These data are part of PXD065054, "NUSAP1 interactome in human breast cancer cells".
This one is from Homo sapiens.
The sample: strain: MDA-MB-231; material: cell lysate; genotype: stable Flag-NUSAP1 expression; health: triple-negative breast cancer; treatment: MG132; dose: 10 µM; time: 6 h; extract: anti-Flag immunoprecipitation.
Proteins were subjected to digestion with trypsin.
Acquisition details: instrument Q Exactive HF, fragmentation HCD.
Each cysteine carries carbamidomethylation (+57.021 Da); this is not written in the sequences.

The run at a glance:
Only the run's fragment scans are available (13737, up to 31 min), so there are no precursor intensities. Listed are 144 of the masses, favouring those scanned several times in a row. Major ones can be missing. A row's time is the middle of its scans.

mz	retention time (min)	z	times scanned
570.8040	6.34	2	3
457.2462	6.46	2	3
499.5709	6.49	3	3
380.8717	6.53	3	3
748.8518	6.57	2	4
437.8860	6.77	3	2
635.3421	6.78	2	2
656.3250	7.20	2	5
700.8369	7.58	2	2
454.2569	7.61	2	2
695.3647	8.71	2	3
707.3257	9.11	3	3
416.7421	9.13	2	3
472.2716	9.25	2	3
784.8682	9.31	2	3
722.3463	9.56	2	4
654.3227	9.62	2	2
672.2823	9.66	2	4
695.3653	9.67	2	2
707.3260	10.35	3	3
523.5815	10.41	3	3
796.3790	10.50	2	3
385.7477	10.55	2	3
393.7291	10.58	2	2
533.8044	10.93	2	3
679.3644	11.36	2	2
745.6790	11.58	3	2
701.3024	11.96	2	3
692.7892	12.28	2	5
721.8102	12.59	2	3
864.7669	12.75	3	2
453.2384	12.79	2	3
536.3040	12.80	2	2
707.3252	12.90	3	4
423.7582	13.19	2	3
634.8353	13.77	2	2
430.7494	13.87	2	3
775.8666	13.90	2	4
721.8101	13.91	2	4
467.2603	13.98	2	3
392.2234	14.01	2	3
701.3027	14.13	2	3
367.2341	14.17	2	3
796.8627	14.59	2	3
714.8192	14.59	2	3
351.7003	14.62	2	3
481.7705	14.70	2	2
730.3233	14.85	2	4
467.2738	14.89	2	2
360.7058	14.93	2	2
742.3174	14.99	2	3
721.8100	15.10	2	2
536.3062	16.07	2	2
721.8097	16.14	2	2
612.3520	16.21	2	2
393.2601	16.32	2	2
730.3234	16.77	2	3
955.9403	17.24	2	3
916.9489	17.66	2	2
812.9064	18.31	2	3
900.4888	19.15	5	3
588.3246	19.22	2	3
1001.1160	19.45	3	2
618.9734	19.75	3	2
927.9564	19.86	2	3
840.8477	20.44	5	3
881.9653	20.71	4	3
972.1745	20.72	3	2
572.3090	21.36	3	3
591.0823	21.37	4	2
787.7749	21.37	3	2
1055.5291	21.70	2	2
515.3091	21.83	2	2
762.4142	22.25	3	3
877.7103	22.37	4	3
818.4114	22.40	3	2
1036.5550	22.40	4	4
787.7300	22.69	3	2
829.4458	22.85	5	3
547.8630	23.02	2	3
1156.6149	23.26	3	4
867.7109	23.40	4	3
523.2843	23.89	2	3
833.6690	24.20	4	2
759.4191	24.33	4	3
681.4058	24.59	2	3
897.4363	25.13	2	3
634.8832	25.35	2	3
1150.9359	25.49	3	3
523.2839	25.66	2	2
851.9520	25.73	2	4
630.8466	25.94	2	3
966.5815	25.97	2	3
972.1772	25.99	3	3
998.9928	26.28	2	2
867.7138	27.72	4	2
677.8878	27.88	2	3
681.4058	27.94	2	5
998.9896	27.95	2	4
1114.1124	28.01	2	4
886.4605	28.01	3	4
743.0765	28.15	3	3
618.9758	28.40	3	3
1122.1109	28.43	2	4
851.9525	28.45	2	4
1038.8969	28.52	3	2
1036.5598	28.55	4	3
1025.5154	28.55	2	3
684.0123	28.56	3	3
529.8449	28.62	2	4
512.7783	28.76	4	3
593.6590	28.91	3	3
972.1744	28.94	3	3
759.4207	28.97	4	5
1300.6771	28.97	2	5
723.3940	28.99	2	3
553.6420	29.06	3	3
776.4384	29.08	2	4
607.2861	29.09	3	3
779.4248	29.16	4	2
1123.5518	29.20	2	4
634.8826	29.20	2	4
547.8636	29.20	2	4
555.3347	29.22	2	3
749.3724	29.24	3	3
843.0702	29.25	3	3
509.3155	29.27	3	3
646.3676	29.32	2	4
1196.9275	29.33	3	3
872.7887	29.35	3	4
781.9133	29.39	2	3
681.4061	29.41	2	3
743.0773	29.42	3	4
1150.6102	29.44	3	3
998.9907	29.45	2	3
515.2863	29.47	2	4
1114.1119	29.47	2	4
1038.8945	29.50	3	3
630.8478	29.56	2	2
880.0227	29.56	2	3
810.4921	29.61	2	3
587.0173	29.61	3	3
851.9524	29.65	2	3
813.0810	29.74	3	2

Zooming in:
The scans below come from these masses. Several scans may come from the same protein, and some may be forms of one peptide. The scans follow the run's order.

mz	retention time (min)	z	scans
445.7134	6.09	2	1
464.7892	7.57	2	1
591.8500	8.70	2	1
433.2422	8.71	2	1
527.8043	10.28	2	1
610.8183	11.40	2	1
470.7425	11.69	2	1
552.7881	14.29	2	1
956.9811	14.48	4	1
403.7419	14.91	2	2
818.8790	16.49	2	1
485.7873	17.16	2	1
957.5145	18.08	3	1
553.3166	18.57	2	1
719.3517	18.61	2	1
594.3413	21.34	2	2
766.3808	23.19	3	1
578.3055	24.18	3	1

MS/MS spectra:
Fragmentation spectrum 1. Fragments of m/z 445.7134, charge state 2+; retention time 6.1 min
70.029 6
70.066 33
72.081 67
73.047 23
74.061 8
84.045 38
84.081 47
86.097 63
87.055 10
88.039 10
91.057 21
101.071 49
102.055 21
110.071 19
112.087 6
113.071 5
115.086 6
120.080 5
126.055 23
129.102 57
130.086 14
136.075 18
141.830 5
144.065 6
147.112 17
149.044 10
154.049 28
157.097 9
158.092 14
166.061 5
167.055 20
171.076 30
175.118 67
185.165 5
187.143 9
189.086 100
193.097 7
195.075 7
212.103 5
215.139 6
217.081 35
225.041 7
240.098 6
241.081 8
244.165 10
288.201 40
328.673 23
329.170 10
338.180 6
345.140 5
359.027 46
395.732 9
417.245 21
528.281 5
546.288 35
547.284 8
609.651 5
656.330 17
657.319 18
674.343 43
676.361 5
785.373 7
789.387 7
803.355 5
Call: SEQEELR
Estimated confidence: confident, 99%
Peak assignments: a2 (189.086) | y1 (175.118) | imm. L/I (86.097) | imm. Q (101.071) | y5 (674.343) | y2 (288.201) | imm. E-H2O (84.045) | b2 (217.081) | y4 (546.288) | y5-H2O 2+ (328.673) | imm. E (102.055) | y3 (417.245) | y5-NH3 (657.319) | y5-H2O (656.330) | y1-NH3 (158.092) | y6-H2O (785.373) | imm. R-NH3 (112.087) | b3 (345.140) | y4-H2O (528.281)

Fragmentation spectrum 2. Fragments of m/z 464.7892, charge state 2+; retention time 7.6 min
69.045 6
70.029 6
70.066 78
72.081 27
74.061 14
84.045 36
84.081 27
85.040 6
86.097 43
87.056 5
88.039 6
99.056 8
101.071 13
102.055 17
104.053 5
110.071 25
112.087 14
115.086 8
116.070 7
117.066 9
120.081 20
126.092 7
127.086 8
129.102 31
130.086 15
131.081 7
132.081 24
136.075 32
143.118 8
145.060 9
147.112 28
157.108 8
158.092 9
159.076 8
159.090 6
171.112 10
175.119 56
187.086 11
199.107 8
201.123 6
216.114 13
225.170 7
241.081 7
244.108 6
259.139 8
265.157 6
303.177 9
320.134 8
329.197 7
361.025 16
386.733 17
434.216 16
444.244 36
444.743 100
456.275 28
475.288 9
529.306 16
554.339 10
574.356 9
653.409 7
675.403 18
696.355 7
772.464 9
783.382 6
Call: RINVAVTR
Estimated confidence: fairly confident, 95%
Peak assignments: y1 (175.119) | imm. L/I (86.097) | parent-NH3 2+ (456.275) | imm. V (72.081) | y7 2+ (386.733) | imm. T (74.061) | imm. R-NH3 (112.087) | b5 (554.339) | y1-NH3 (158.092) | y7 (772.464) | y2-NH3 (259.139) | y1-H2O (157.108) | b6 (653.409) | imm. N (87.056)

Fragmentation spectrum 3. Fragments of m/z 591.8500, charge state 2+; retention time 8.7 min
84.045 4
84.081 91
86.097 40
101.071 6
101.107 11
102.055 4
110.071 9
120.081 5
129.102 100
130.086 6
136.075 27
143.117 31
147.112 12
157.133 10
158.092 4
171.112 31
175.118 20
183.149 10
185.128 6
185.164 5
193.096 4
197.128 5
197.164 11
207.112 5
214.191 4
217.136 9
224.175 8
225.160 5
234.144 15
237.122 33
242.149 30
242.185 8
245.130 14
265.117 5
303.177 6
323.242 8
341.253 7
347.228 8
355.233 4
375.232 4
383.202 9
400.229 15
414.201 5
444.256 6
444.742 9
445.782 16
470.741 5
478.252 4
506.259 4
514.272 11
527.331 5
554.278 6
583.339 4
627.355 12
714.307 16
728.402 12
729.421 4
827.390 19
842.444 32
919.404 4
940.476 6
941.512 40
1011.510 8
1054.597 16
Call: KLVNTINPGAR
Estimated confidence: confident, 99%
Peak assignments: imm. K-NH3 (84.081) | y9 (941.512) | imm. L/I (86.097) | y8 (842.444) | y1 (175.118) | y10 (1054.597) | y4 (400.229) | y6 (627.355) | y7 (728.402) | y5 (514.272) | a1 (101.107) | y4-NH3 (383.202) | b2-H2O (224.175) | b3-H2O (323.242) | b2 (242.185) | b3 (341.253) | y3 (303.177) | b2-NH3 (225.160) | parent-NH3 2+ (583.339) | a2 (214.191) | y1-NH3 (158.092)

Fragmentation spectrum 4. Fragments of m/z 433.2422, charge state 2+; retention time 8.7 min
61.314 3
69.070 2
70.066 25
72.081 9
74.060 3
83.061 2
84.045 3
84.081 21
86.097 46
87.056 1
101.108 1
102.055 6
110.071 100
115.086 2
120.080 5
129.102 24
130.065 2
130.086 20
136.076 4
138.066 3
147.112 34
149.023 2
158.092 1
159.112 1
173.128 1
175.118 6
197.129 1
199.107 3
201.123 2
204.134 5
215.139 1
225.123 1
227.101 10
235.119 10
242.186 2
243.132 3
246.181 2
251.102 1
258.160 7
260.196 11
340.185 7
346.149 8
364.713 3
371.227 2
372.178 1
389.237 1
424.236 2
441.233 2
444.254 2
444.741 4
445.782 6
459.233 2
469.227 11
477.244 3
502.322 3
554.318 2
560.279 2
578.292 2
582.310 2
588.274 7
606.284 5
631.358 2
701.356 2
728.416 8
Call: HPELEIK
Estimated confidence: confident, 99%
Peak assignments: imm. H (110.071) | imm. L/I (86.097) | y1 (147.112) | imm. P (70.066) | y1-H2O (129.102) | imm. K-NH3 (84.081) | y1-NH3 (130.086) | internal PELE (469.227) | y2 (260.196) | b2 (235.119) | internal PE (227.101) | y6 (728.416) | b3-H2O (346.149) | b5-H2O (588.274) | internal PEL (340.185) | imm. E (102.055) | b5 (606.284) | imm. E-H2O (84.045) | internal PE-CO (199.107) | y4 (502.322) | y6 2+ (364.713) | b4 (477.244) | internal EL (243.132) | y3-H2O (371.227) | parent-H2O 2+ (424.236) | y5 (631.358) | b4-H2O (459.233) | y2-H2O (242.186) | internal PELEI (582.310) | a5 (578.292) | b6-H2O (701.356) | imm. K (101.108) | internal ELE (372.178) | y3 (389.237) | internal EL-CO (215.139) | internal EL-H2O (225.123)

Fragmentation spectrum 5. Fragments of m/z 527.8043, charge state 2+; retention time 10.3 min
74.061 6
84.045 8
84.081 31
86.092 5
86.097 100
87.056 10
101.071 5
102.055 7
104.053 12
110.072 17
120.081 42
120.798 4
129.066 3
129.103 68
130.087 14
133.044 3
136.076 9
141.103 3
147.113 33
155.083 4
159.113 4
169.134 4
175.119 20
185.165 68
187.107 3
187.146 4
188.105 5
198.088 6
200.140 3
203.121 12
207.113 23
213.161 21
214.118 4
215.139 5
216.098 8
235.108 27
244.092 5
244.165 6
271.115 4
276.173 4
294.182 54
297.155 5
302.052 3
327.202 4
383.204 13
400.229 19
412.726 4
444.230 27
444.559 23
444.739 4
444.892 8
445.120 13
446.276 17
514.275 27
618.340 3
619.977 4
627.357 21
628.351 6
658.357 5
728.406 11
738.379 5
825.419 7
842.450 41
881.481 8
Against scan 3, this peptide measures about 128.09 Da lighter. The peaks in common include that scan's y1, y4, y5, y6, y7 and y8. Shifted by that mass: that scan's b3 to 213.161 (b2 here).
Call: LVNTINPGAR
Estimated confidence: confident, 99%
Peak assignments: imm. L/I (86.097) | a2 (185.165) | y8 (842.450) | y5 (514.275) | y6 (627.357) | b2 (213.161) | y1 (175.119) | y4 (400.229) | y4-NH3 (383.204) | y7 (728.406) | imm. N (87.056) | y8-NH3 (825.419) | imm. T (74.061) | y8-H2O 2+ (412.726) | b3 (327.202)

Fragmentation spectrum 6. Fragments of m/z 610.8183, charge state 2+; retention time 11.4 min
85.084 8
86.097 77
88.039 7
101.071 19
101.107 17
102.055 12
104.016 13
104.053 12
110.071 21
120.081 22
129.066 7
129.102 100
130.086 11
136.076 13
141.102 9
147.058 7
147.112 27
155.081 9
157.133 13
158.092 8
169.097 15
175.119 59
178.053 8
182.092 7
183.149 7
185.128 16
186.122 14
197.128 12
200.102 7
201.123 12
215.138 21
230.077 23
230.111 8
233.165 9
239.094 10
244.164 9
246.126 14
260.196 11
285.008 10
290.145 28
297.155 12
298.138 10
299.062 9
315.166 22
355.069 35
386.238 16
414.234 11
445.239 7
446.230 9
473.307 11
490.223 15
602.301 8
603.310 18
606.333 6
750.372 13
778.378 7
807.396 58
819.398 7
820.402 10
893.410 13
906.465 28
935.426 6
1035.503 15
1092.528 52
Call: KGEVGFLAEDR
Estimated confidence: confident, 99%
Peak assignments: imm. L/I (86.097) | y1 (175.119) | y7 (807.396) | y10 (1092.528) | y2 (290.145) | y8 (906.465) | imm. F (120.081) | b3 (315.166) | y5 (603.310) | a1 (101.107) | internal LA (185.128) | a4 (386.238) | b2-NH3 (169.097) | y4 (490.223) | y9 (1035.503) | b2 (186.122) | internal LA-CO (157.133) | y6 (750.372) | imm. E (102.055) | b3-H2O (297.155) | b4 (414.234) | b3-NH3 (298.138) | parent-NH3 2+ (602.301) | y1-NH3 (158.092) | imm. D (88.039)

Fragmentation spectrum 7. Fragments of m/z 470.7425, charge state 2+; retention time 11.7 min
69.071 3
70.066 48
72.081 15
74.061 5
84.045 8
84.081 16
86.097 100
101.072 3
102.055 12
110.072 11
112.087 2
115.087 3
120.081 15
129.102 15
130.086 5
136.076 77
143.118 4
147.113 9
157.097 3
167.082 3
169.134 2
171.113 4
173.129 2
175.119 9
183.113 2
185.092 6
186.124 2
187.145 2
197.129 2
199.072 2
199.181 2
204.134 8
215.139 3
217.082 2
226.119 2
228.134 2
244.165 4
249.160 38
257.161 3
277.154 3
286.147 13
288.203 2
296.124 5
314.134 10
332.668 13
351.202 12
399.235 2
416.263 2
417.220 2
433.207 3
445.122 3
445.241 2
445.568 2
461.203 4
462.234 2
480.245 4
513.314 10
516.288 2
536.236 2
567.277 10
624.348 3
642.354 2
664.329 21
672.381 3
Call: IYPSEFGK
Estimated confidence: confident, 99%
Peak assignments: imm. L/I (86.097) | imm. Y (136.076) | imm. P (70.066) | a2 (249.160) | y6 (664.329) | imm. K-NH3 (84.081) | imm. F (120.081) | y1-H2O (129.102) | y6 2+ (332.668) | y3 (351.202) | imm. E (102.055) | y5 (567.277) | internal PSE (314.134) | y1 (147.113) | imm. E-H2O (84.045) | y2 (204.134) | internal PS (185.092) | internal PSE-H2O (296.124) | y1-NH3 (130.086) | internal PSEF (461.203) | y4 (480.245) | internal PS-CO (157.097) | b2 (277.154) | internal PS-H2O (167.082) | y2-H2O (186.124) | internal SE-H2O (199.072) | internal SE (217.082) | y4-H2O (462.234)

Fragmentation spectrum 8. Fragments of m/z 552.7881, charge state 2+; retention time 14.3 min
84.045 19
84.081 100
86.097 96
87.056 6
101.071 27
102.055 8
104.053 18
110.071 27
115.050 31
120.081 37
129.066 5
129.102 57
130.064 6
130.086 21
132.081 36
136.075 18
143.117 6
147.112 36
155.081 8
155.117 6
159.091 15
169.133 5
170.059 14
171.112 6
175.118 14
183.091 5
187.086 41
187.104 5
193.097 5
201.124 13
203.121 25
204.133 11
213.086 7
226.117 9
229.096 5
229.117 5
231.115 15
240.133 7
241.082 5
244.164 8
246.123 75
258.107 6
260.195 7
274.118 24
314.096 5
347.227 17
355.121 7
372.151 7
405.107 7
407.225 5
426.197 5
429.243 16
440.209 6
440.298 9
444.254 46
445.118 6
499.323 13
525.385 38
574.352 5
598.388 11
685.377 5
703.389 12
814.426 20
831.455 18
Call: SWQENISLK
Estimated confidence: confident, 99%
Peak assignments: imm. K-NH3 (84.081) | imm. L/I (86.097) | a2 (246.123) | y1-H2O (129.102) | y1 (147.112) | imm. Q (101.071) | b2 (274.118) | y1-NH3 (130.086) | y7-NH3 (814.426) | imm. E-H2O (84.045) | y7 (831.455) | y3 (347.227) | imm. W (159.091) | y6 (703.389) | imm. E (102.055) | internal QEN (372.151) | y2 (260.195) | imm. N (87.056) | y5 (574.352) | y6-H2O (685.377) | y7-H2O 2+ (407.225)

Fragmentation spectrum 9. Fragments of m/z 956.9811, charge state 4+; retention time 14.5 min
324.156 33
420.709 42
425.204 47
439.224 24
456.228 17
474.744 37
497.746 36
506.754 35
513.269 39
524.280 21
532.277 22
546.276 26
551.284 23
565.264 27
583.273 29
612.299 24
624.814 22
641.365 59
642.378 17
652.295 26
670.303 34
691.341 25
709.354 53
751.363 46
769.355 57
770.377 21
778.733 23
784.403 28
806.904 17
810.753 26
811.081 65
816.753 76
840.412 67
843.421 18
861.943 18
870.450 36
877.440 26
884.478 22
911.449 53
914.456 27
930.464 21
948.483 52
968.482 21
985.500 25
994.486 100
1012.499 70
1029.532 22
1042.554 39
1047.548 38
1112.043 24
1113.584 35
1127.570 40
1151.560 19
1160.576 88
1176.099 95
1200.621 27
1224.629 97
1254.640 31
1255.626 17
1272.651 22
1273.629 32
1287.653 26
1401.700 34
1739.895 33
Call: no confident match

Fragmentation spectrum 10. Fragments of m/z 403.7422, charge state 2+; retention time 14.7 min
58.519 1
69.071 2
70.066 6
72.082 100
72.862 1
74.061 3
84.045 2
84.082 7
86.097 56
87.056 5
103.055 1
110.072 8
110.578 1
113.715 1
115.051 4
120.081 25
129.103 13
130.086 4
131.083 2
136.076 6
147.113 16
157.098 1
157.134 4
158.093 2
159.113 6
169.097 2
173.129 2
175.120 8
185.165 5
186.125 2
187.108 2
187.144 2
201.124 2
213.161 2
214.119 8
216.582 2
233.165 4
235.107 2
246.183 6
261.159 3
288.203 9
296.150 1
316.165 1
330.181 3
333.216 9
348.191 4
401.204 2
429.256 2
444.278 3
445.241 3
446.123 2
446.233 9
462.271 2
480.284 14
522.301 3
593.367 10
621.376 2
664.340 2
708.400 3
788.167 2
Call: GGVIFSVK
Estimated confidence: confident, 99%
Peak assignments: imm. V (72.082) | imm. L/I (86.097) | imm. F (120.081) | y1 (147.113) | y4 (480.284) | y1-H2O (129.103) | y5 (593.367) | y3 (333.216) | b3 (214.119) | imm. K-NH3 (84.082) | y2 (246.183) | internal SV-CO (159.113) | internal VI-CO (185.165) | a2 (87.056) | b2 (115.051) | y1-NH3 (130.086) | internal IFS (348.191) | internal IF-CO (233.165) | internal IF (261.159) | internal IFS-H2O (330.181) | internal VI (213.161) | internal FS (235.107) | internal SV-H2O (169.097) | y4-H2O (462.271) | internal SV (187.108) | a3 (186.125) | internal GV (157.098)

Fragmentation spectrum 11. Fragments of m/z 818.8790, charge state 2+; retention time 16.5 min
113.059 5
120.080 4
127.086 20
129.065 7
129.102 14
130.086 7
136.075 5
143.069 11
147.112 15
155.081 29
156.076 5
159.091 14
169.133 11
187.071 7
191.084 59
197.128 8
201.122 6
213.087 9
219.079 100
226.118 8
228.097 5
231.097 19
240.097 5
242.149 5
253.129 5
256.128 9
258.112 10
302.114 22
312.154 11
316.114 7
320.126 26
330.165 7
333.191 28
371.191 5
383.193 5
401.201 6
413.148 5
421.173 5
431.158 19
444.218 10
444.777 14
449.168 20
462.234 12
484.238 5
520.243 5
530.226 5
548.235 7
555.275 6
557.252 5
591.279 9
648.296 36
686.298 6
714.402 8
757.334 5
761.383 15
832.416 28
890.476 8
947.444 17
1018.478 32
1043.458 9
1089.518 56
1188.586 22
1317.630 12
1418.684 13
Call: M(+15.99)ATEVAADALGEEWK
Estimated confidence: confident, 99%
Peak assignments: b2 (219.079) | a2 (191.084) | y10 (1089.518) | y5 (648.296) | y9 (1018.478) | b2-CH4SO (155.081) | y2 (333.191) | y7 (832.416) | b3 (320.126) | b3-H2O (302.114) | y11 (1188.586) | b4 (449.168) | internal TE (231.097) | b4-H2O (431.158) | y8 (947.444) | y6 (761.383) | y1 (147.112) | imm. W (159.091) | y1-H2O (129.102) | y13 (1418.684) | y3 (462.234) | y12 (1317.630) | internal TEV-H2O (312.154) | y3-H2O (444.218) | b3-CH4SO (256.128) | internal TE-H2O (213.087) | y4 (591.279) | internal TEV (330.165) | y1-NH3 (130.086) | internal AD (187.071) | internal GEE (316.114) | b5 (548.235) | internal ATEV (401.201) | b6-CH4SO (555.275) | internal VAA (242.149) | a4 (421.173) | b5-H2O (530.226) | a5 (520.243) | internal EVAA (371.191) | b5-CH4SO (484.238)

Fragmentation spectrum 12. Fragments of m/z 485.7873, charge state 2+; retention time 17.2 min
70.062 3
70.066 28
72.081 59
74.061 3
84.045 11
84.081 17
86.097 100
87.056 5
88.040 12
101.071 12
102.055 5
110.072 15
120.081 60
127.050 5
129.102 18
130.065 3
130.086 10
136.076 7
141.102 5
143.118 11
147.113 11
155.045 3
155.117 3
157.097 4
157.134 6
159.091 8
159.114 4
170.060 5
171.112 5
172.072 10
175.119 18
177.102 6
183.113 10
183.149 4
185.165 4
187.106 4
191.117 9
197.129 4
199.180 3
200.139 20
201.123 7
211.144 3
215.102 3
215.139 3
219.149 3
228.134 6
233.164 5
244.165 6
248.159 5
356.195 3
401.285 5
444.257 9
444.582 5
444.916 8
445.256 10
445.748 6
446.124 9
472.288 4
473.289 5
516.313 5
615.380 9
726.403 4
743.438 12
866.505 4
Call: NLQVDLLR
Estimated confidence: leaning, 70%
Not ruled out: other (doubtful, 30%)
Peak assignments: imm. L/I (86.097) | imm. V (72.081) | a2 (200.139) | y1 (175.119) | imm. D (88.040) | imm. Q (101.071) | y6 (743.438) | imm. Q-NH3 (84.045) | y5 (615.380) | b2 (228.134) | y4 (516.313) | y3 (401.285) | a1 (87.056) | b3 (356.195)

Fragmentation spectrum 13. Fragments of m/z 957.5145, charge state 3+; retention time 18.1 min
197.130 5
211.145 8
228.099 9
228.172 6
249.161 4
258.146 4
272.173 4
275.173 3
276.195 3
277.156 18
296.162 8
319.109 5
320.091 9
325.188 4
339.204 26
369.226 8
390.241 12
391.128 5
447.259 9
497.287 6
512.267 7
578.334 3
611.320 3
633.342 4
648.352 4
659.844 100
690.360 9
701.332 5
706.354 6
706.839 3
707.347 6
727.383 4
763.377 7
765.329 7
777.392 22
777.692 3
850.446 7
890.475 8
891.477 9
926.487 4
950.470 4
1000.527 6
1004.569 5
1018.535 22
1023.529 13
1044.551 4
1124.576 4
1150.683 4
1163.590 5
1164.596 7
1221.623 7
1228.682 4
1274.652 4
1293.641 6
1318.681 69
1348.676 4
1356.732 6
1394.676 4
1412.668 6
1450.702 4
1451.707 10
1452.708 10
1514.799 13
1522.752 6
Call: AALGPPAGTGGPAPLQPVPPTPAQTEQPPR
Estimated confidence: fairly confident, 90%
Peak assignments: y12 2+ (659.844) | y12 (1318.681) | internal PLQ (339.204) | b13 (1018.535) | y9 (1023.529) | y14 (1514.799) | internal PL (211.145) | internal PPT (296.162) | y3 (369.226) | y11 (1221.623) | b11 (850.446) | y9 2+ (512.267) | a3 (228.172) | b16 (1356.732) | b13-H2O (1000.527) | y4 (497.287) | internal PV (197.130) | b15 (1228.682) | internal QPV (325.188) | y2 (272.173) | y6 (727.383) | y10 (1124.576) | y11 2+ (611.320) | b7 (578.334)

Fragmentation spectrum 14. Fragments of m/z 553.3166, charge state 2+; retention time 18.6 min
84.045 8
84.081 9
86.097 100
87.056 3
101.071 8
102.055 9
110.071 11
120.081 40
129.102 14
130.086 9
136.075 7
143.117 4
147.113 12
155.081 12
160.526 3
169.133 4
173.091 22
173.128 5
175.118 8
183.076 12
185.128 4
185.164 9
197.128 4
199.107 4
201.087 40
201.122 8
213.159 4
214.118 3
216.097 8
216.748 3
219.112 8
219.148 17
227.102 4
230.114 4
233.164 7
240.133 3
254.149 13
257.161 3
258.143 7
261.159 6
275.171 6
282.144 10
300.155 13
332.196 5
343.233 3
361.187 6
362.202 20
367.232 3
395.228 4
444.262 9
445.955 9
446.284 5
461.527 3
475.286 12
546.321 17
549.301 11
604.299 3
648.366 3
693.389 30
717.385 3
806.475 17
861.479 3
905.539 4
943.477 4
Call: EAVLFALSQK
Estimated confidence: confident, 99%
Peak assignments: imm. L/I (86.097) | imm. F (120.081) | b2 (201.087) | y6 (693.389) | a2 (173.091) | y3 (362.202) | y5 (546.321) | y7 (806.475) | y1-H2O (129.102) | b3 (300.155) | y4 (475.286) | y1 (147.113) | b2-H2O (183.076) | b3-H2O (282.144) | y1-NH3 (130.086) | imm. K-NH3 (84.081) | a1 (102.055) | internal VL-CO (185.164) | imm. E-H2O (84.045) | internal FA (219.112) | internal LS (201.122) | internal SQ (216.097) | imm. Q (101.071) | internal LF-CO (233.164) | y2-NH3 (258.143) | y2 (275.171) | internal LF (261.159) | internal LFA (332.196) | internal LS-CO (173.128) | y8 (905.539) | internal AL (185.128) | internal VL (213.159) | b4-H2O (395.228) | y2-H2O (257.161)
Probable co-eluting peptide: FVNVVPTFGK/2 at m/z 554.31, with b3 (361.187) | y5 (549.301) | y6 (648.366) | y8 (861.479)

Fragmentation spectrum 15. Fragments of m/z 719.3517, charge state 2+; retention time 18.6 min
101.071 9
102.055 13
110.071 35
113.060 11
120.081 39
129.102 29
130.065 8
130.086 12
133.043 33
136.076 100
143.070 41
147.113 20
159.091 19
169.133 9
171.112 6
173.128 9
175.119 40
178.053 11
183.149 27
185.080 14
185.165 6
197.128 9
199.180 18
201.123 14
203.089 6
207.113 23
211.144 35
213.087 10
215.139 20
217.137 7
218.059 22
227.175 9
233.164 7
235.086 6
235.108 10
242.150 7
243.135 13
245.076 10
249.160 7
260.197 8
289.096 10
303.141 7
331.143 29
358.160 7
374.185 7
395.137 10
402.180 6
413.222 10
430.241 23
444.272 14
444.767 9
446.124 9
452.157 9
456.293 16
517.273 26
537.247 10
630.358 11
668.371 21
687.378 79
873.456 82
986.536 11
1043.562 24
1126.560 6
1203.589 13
Call: YACGLWGLSPASR
Estimated confidence: confident, 99%
Peak assignments: imm. Y (136.076) | y8 (873.456) | y7 (687.378) | y1 (175.119) | imm. C(cam) (133.043) | internal CGL (331.143) | y5 (517.273) | y10 (1043.562) | y4 (430.241) | a2 (207.113) | internal CG (218.059) | imm. W (159.091) | internal LS (201.123) | y11 (1203.589) | y6 (630.358) | y9 (986.536) | b2 (235.108) | b3 (395.137) | internal ACG (289.096) | internal LS-CO (173.128) | b4 (452.157) | internal ACGL (402.180) | internal GL (171.112)

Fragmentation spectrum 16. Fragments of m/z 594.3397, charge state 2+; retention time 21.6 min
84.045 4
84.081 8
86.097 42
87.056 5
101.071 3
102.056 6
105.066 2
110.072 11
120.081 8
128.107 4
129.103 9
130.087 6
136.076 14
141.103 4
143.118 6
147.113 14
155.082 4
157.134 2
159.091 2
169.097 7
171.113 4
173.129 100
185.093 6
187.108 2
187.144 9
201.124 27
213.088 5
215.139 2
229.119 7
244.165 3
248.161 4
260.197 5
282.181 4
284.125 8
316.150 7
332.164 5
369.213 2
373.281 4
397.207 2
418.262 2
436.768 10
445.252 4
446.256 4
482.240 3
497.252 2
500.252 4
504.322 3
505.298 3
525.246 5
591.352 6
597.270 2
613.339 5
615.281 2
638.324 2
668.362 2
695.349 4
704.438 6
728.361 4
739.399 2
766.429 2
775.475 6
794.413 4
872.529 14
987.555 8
Call: SIDPALSMLIK
Estimated confidence: confident, 99%
Peak assignments: a2 (173.129) | imm. L/I (86.097) | b2 (201.124) | y8 (872.529) | y1 (147.113) | y8 2+ (436.768) | y1-H2O (129.103) | internal DPA (284.125) | y9 (987.555) | imm. K-NH3 (84.081) | b3 (316.150) | internal PA (169.097) | internal ID (229.119) | y7 (775.475) | internal DP-CO (185.093) | y5 (591.352) | y6 (704.438) | y1-NH3 (130.087) | internal LSM (332.164) | internal PALSML (613.339) | internal DP (213.088) | y2 (260.197) | internal PA-CO (141.103) | internal PALSM (500.252) | internal PAL (282.181) | y3 (373.281) | y4 (504.322) | internal IDPA (397.207) | internal PALS (369.213)

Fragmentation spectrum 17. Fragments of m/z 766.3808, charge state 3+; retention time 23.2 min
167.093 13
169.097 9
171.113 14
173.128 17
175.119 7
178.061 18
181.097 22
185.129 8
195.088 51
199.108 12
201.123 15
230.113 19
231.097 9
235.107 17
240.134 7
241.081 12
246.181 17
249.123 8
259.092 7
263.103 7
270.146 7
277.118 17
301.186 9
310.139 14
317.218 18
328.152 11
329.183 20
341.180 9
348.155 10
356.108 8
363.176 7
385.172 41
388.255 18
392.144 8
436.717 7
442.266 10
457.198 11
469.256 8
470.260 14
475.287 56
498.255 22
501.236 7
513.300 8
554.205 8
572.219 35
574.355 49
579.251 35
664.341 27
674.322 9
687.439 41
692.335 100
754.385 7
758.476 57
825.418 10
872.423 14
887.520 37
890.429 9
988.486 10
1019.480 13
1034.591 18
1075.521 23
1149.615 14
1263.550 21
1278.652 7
Call: GHPATDLPTEEDFEALVSAAVK
Estimated confidence: confident, 99%
Peak assignments: b7 (692.335) | y8 (758.476) | y5 (475.287) | b2 (195.088) | y6 (574.355) | internal PATD (385.172) | y7 (687.439) | y9 (887.520) | b6 (579.251) | internal PTEED (572.219) | a7 (664.341) | internal PT-H2O (181.097) | internal PATDL (498.255) | b12 (1263.550) | internal VSAA (329.183) | internal SAA (230.113) | y3 (317.218) | y4 (388.255) | y10 (1034.591) | y2 (246.181) | internal DF-CO (235.107) | internal FE (277.118) | internal PTE-H2O (310.139) | y11 (1149.615) | internal AV (171.113) | b9-H2O (872.423) | b10 (1019.480) | a2 (167.093) | internal PT (199.108) | internal EE-H2O (241.081) | internal PTE (328.152) | internal FEA (348.155) | internal PA (169.097) | internal TE (231.097) | b7-H2O (674.322) | b9 (890.429) | internal FE-CO (249.123) | internal AL (185.129) | internal EDF (392.144) | b10-H2O 2+ (501.236) | internal PAT (270.146) | internal EE (259.092) | b4 (363.176) | b9-H2O 2+ (436.717) | y12 (1278.652) | internal DF (263.103)

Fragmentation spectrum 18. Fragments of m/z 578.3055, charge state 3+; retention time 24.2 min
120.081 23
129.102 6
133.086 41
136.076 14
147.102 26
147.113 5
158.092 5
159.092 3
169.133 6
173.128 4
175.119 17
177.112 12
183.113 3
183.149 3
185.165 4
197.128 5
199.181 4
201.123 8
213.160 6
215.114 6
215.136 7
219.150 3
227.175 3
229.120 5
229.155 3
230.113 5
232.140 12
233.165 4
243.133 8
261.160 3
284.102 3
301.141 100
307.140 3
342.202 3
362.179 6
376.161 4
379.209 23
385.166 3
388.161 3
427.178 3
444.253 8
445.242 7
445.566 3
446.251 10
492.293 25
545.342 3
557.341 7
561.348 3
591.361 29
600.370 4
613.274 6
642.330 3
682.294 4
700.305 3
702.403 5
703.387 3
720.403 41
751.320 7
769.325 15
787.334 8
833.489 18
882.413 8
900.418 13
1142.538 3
Call: YHSGPASSLIEVLFGR
Estimated confidence: confident, 99%
Peak assignments: y6 (720.403) | y5 (591.361) | y4 (492.293) | y3 (379.209) | imm. F (120.081) | y7 (833.489) | y1 (175.119) | b8-H2O (769.325) | imm. Y (136.076) | b9 (900.418) | y2 (232.140) | internal IE (243.133) | internal SL (201.123) | b8 (787.334) | b9-H2O (882.413) | internal VL (213.160) | y2-NH3 (215.114) | y3-NH3 (362.179) | b6 (613.274) | y1-NH3 (158.092) | internal EV (229.120) | internal SL-CO (173.128) | internal VL-CO (185.165) | internal LI-CO (199.181) | internal LF-CO (233.165) | b7-H2O (682.294) | internal IEV (342.202) | internal LF (261.160) | b8-H2O 2+ (385.166) | b6 2+ (307.140) | internal LI (227.175) | b7 (700.305) | b3 (388.161) | b11 (1142.538) | internal SL-H2O (183.113)

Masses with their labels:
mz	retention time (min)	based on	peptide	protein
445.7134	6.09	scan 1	SEQEELR	KRI1
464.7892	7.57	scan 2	RINVAVTR	IGHMBP2
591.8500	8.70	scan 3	KLVNTINPGAR	UPF1
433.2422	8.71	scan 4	HPELEIK	IGHMBP2
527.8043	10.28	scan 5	LVNTINPGAR	UPF1
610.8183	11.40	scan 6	KGEVGFLAEDR	IGHMBP2
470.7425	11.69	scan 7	IYPSEFGK	ESF1
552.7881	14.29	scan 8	SWQENISLK	IGHMBP2
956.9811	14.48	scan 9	unknown	-
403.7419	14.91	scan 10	GGVIFSVK	ESF1
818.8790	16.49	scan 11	M(+15.99)ATEVAADALGEEWK	RPS6
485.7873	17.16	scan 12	NLQVDLLR (uncertain)	IGHMBP2, if the peptide is right
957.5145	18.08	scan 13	AALGPPAGTGGPAPLQPVPPTPAQTEQPPR	IGHMBP2
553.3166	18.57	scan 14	EAVLFALSQK	IGHMBP2
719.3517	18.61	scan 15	YACGLWGLSPASR	SF1
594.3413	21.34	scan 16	SIDPALSMLIK	ESF1
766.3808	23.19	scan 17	GHPATDLPTEEDFEALVSAAVK	IGHMBP2
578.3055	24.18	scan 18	YHSGPASSLIEVLFGR	IGHMBP2

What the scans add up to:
- Scans 2, 4, 6, 8, 13, 14, 17 and 18: 8 peptides of DNA-binding protein SMUBP-2 (IGHMBP2, P38935). These scans cover residues 30-38, 158-173, 198-207, 556-562, 585-603, 791-820 and 871-892 of its 993 residues. Scan 12 may belong here too.
- Scans 3 and 5: 2 peptides of Regulator of nonsense transcripts 1 (UPF1, Q92900). These scans cover residues 929-939 of its 1129 residues.
- Scans 7, 10 and 16: 3 peptides of ESF1 homolog (ESF1, Q9H501). These scans cover residues 376-391 and 823-833 of its 851 residues.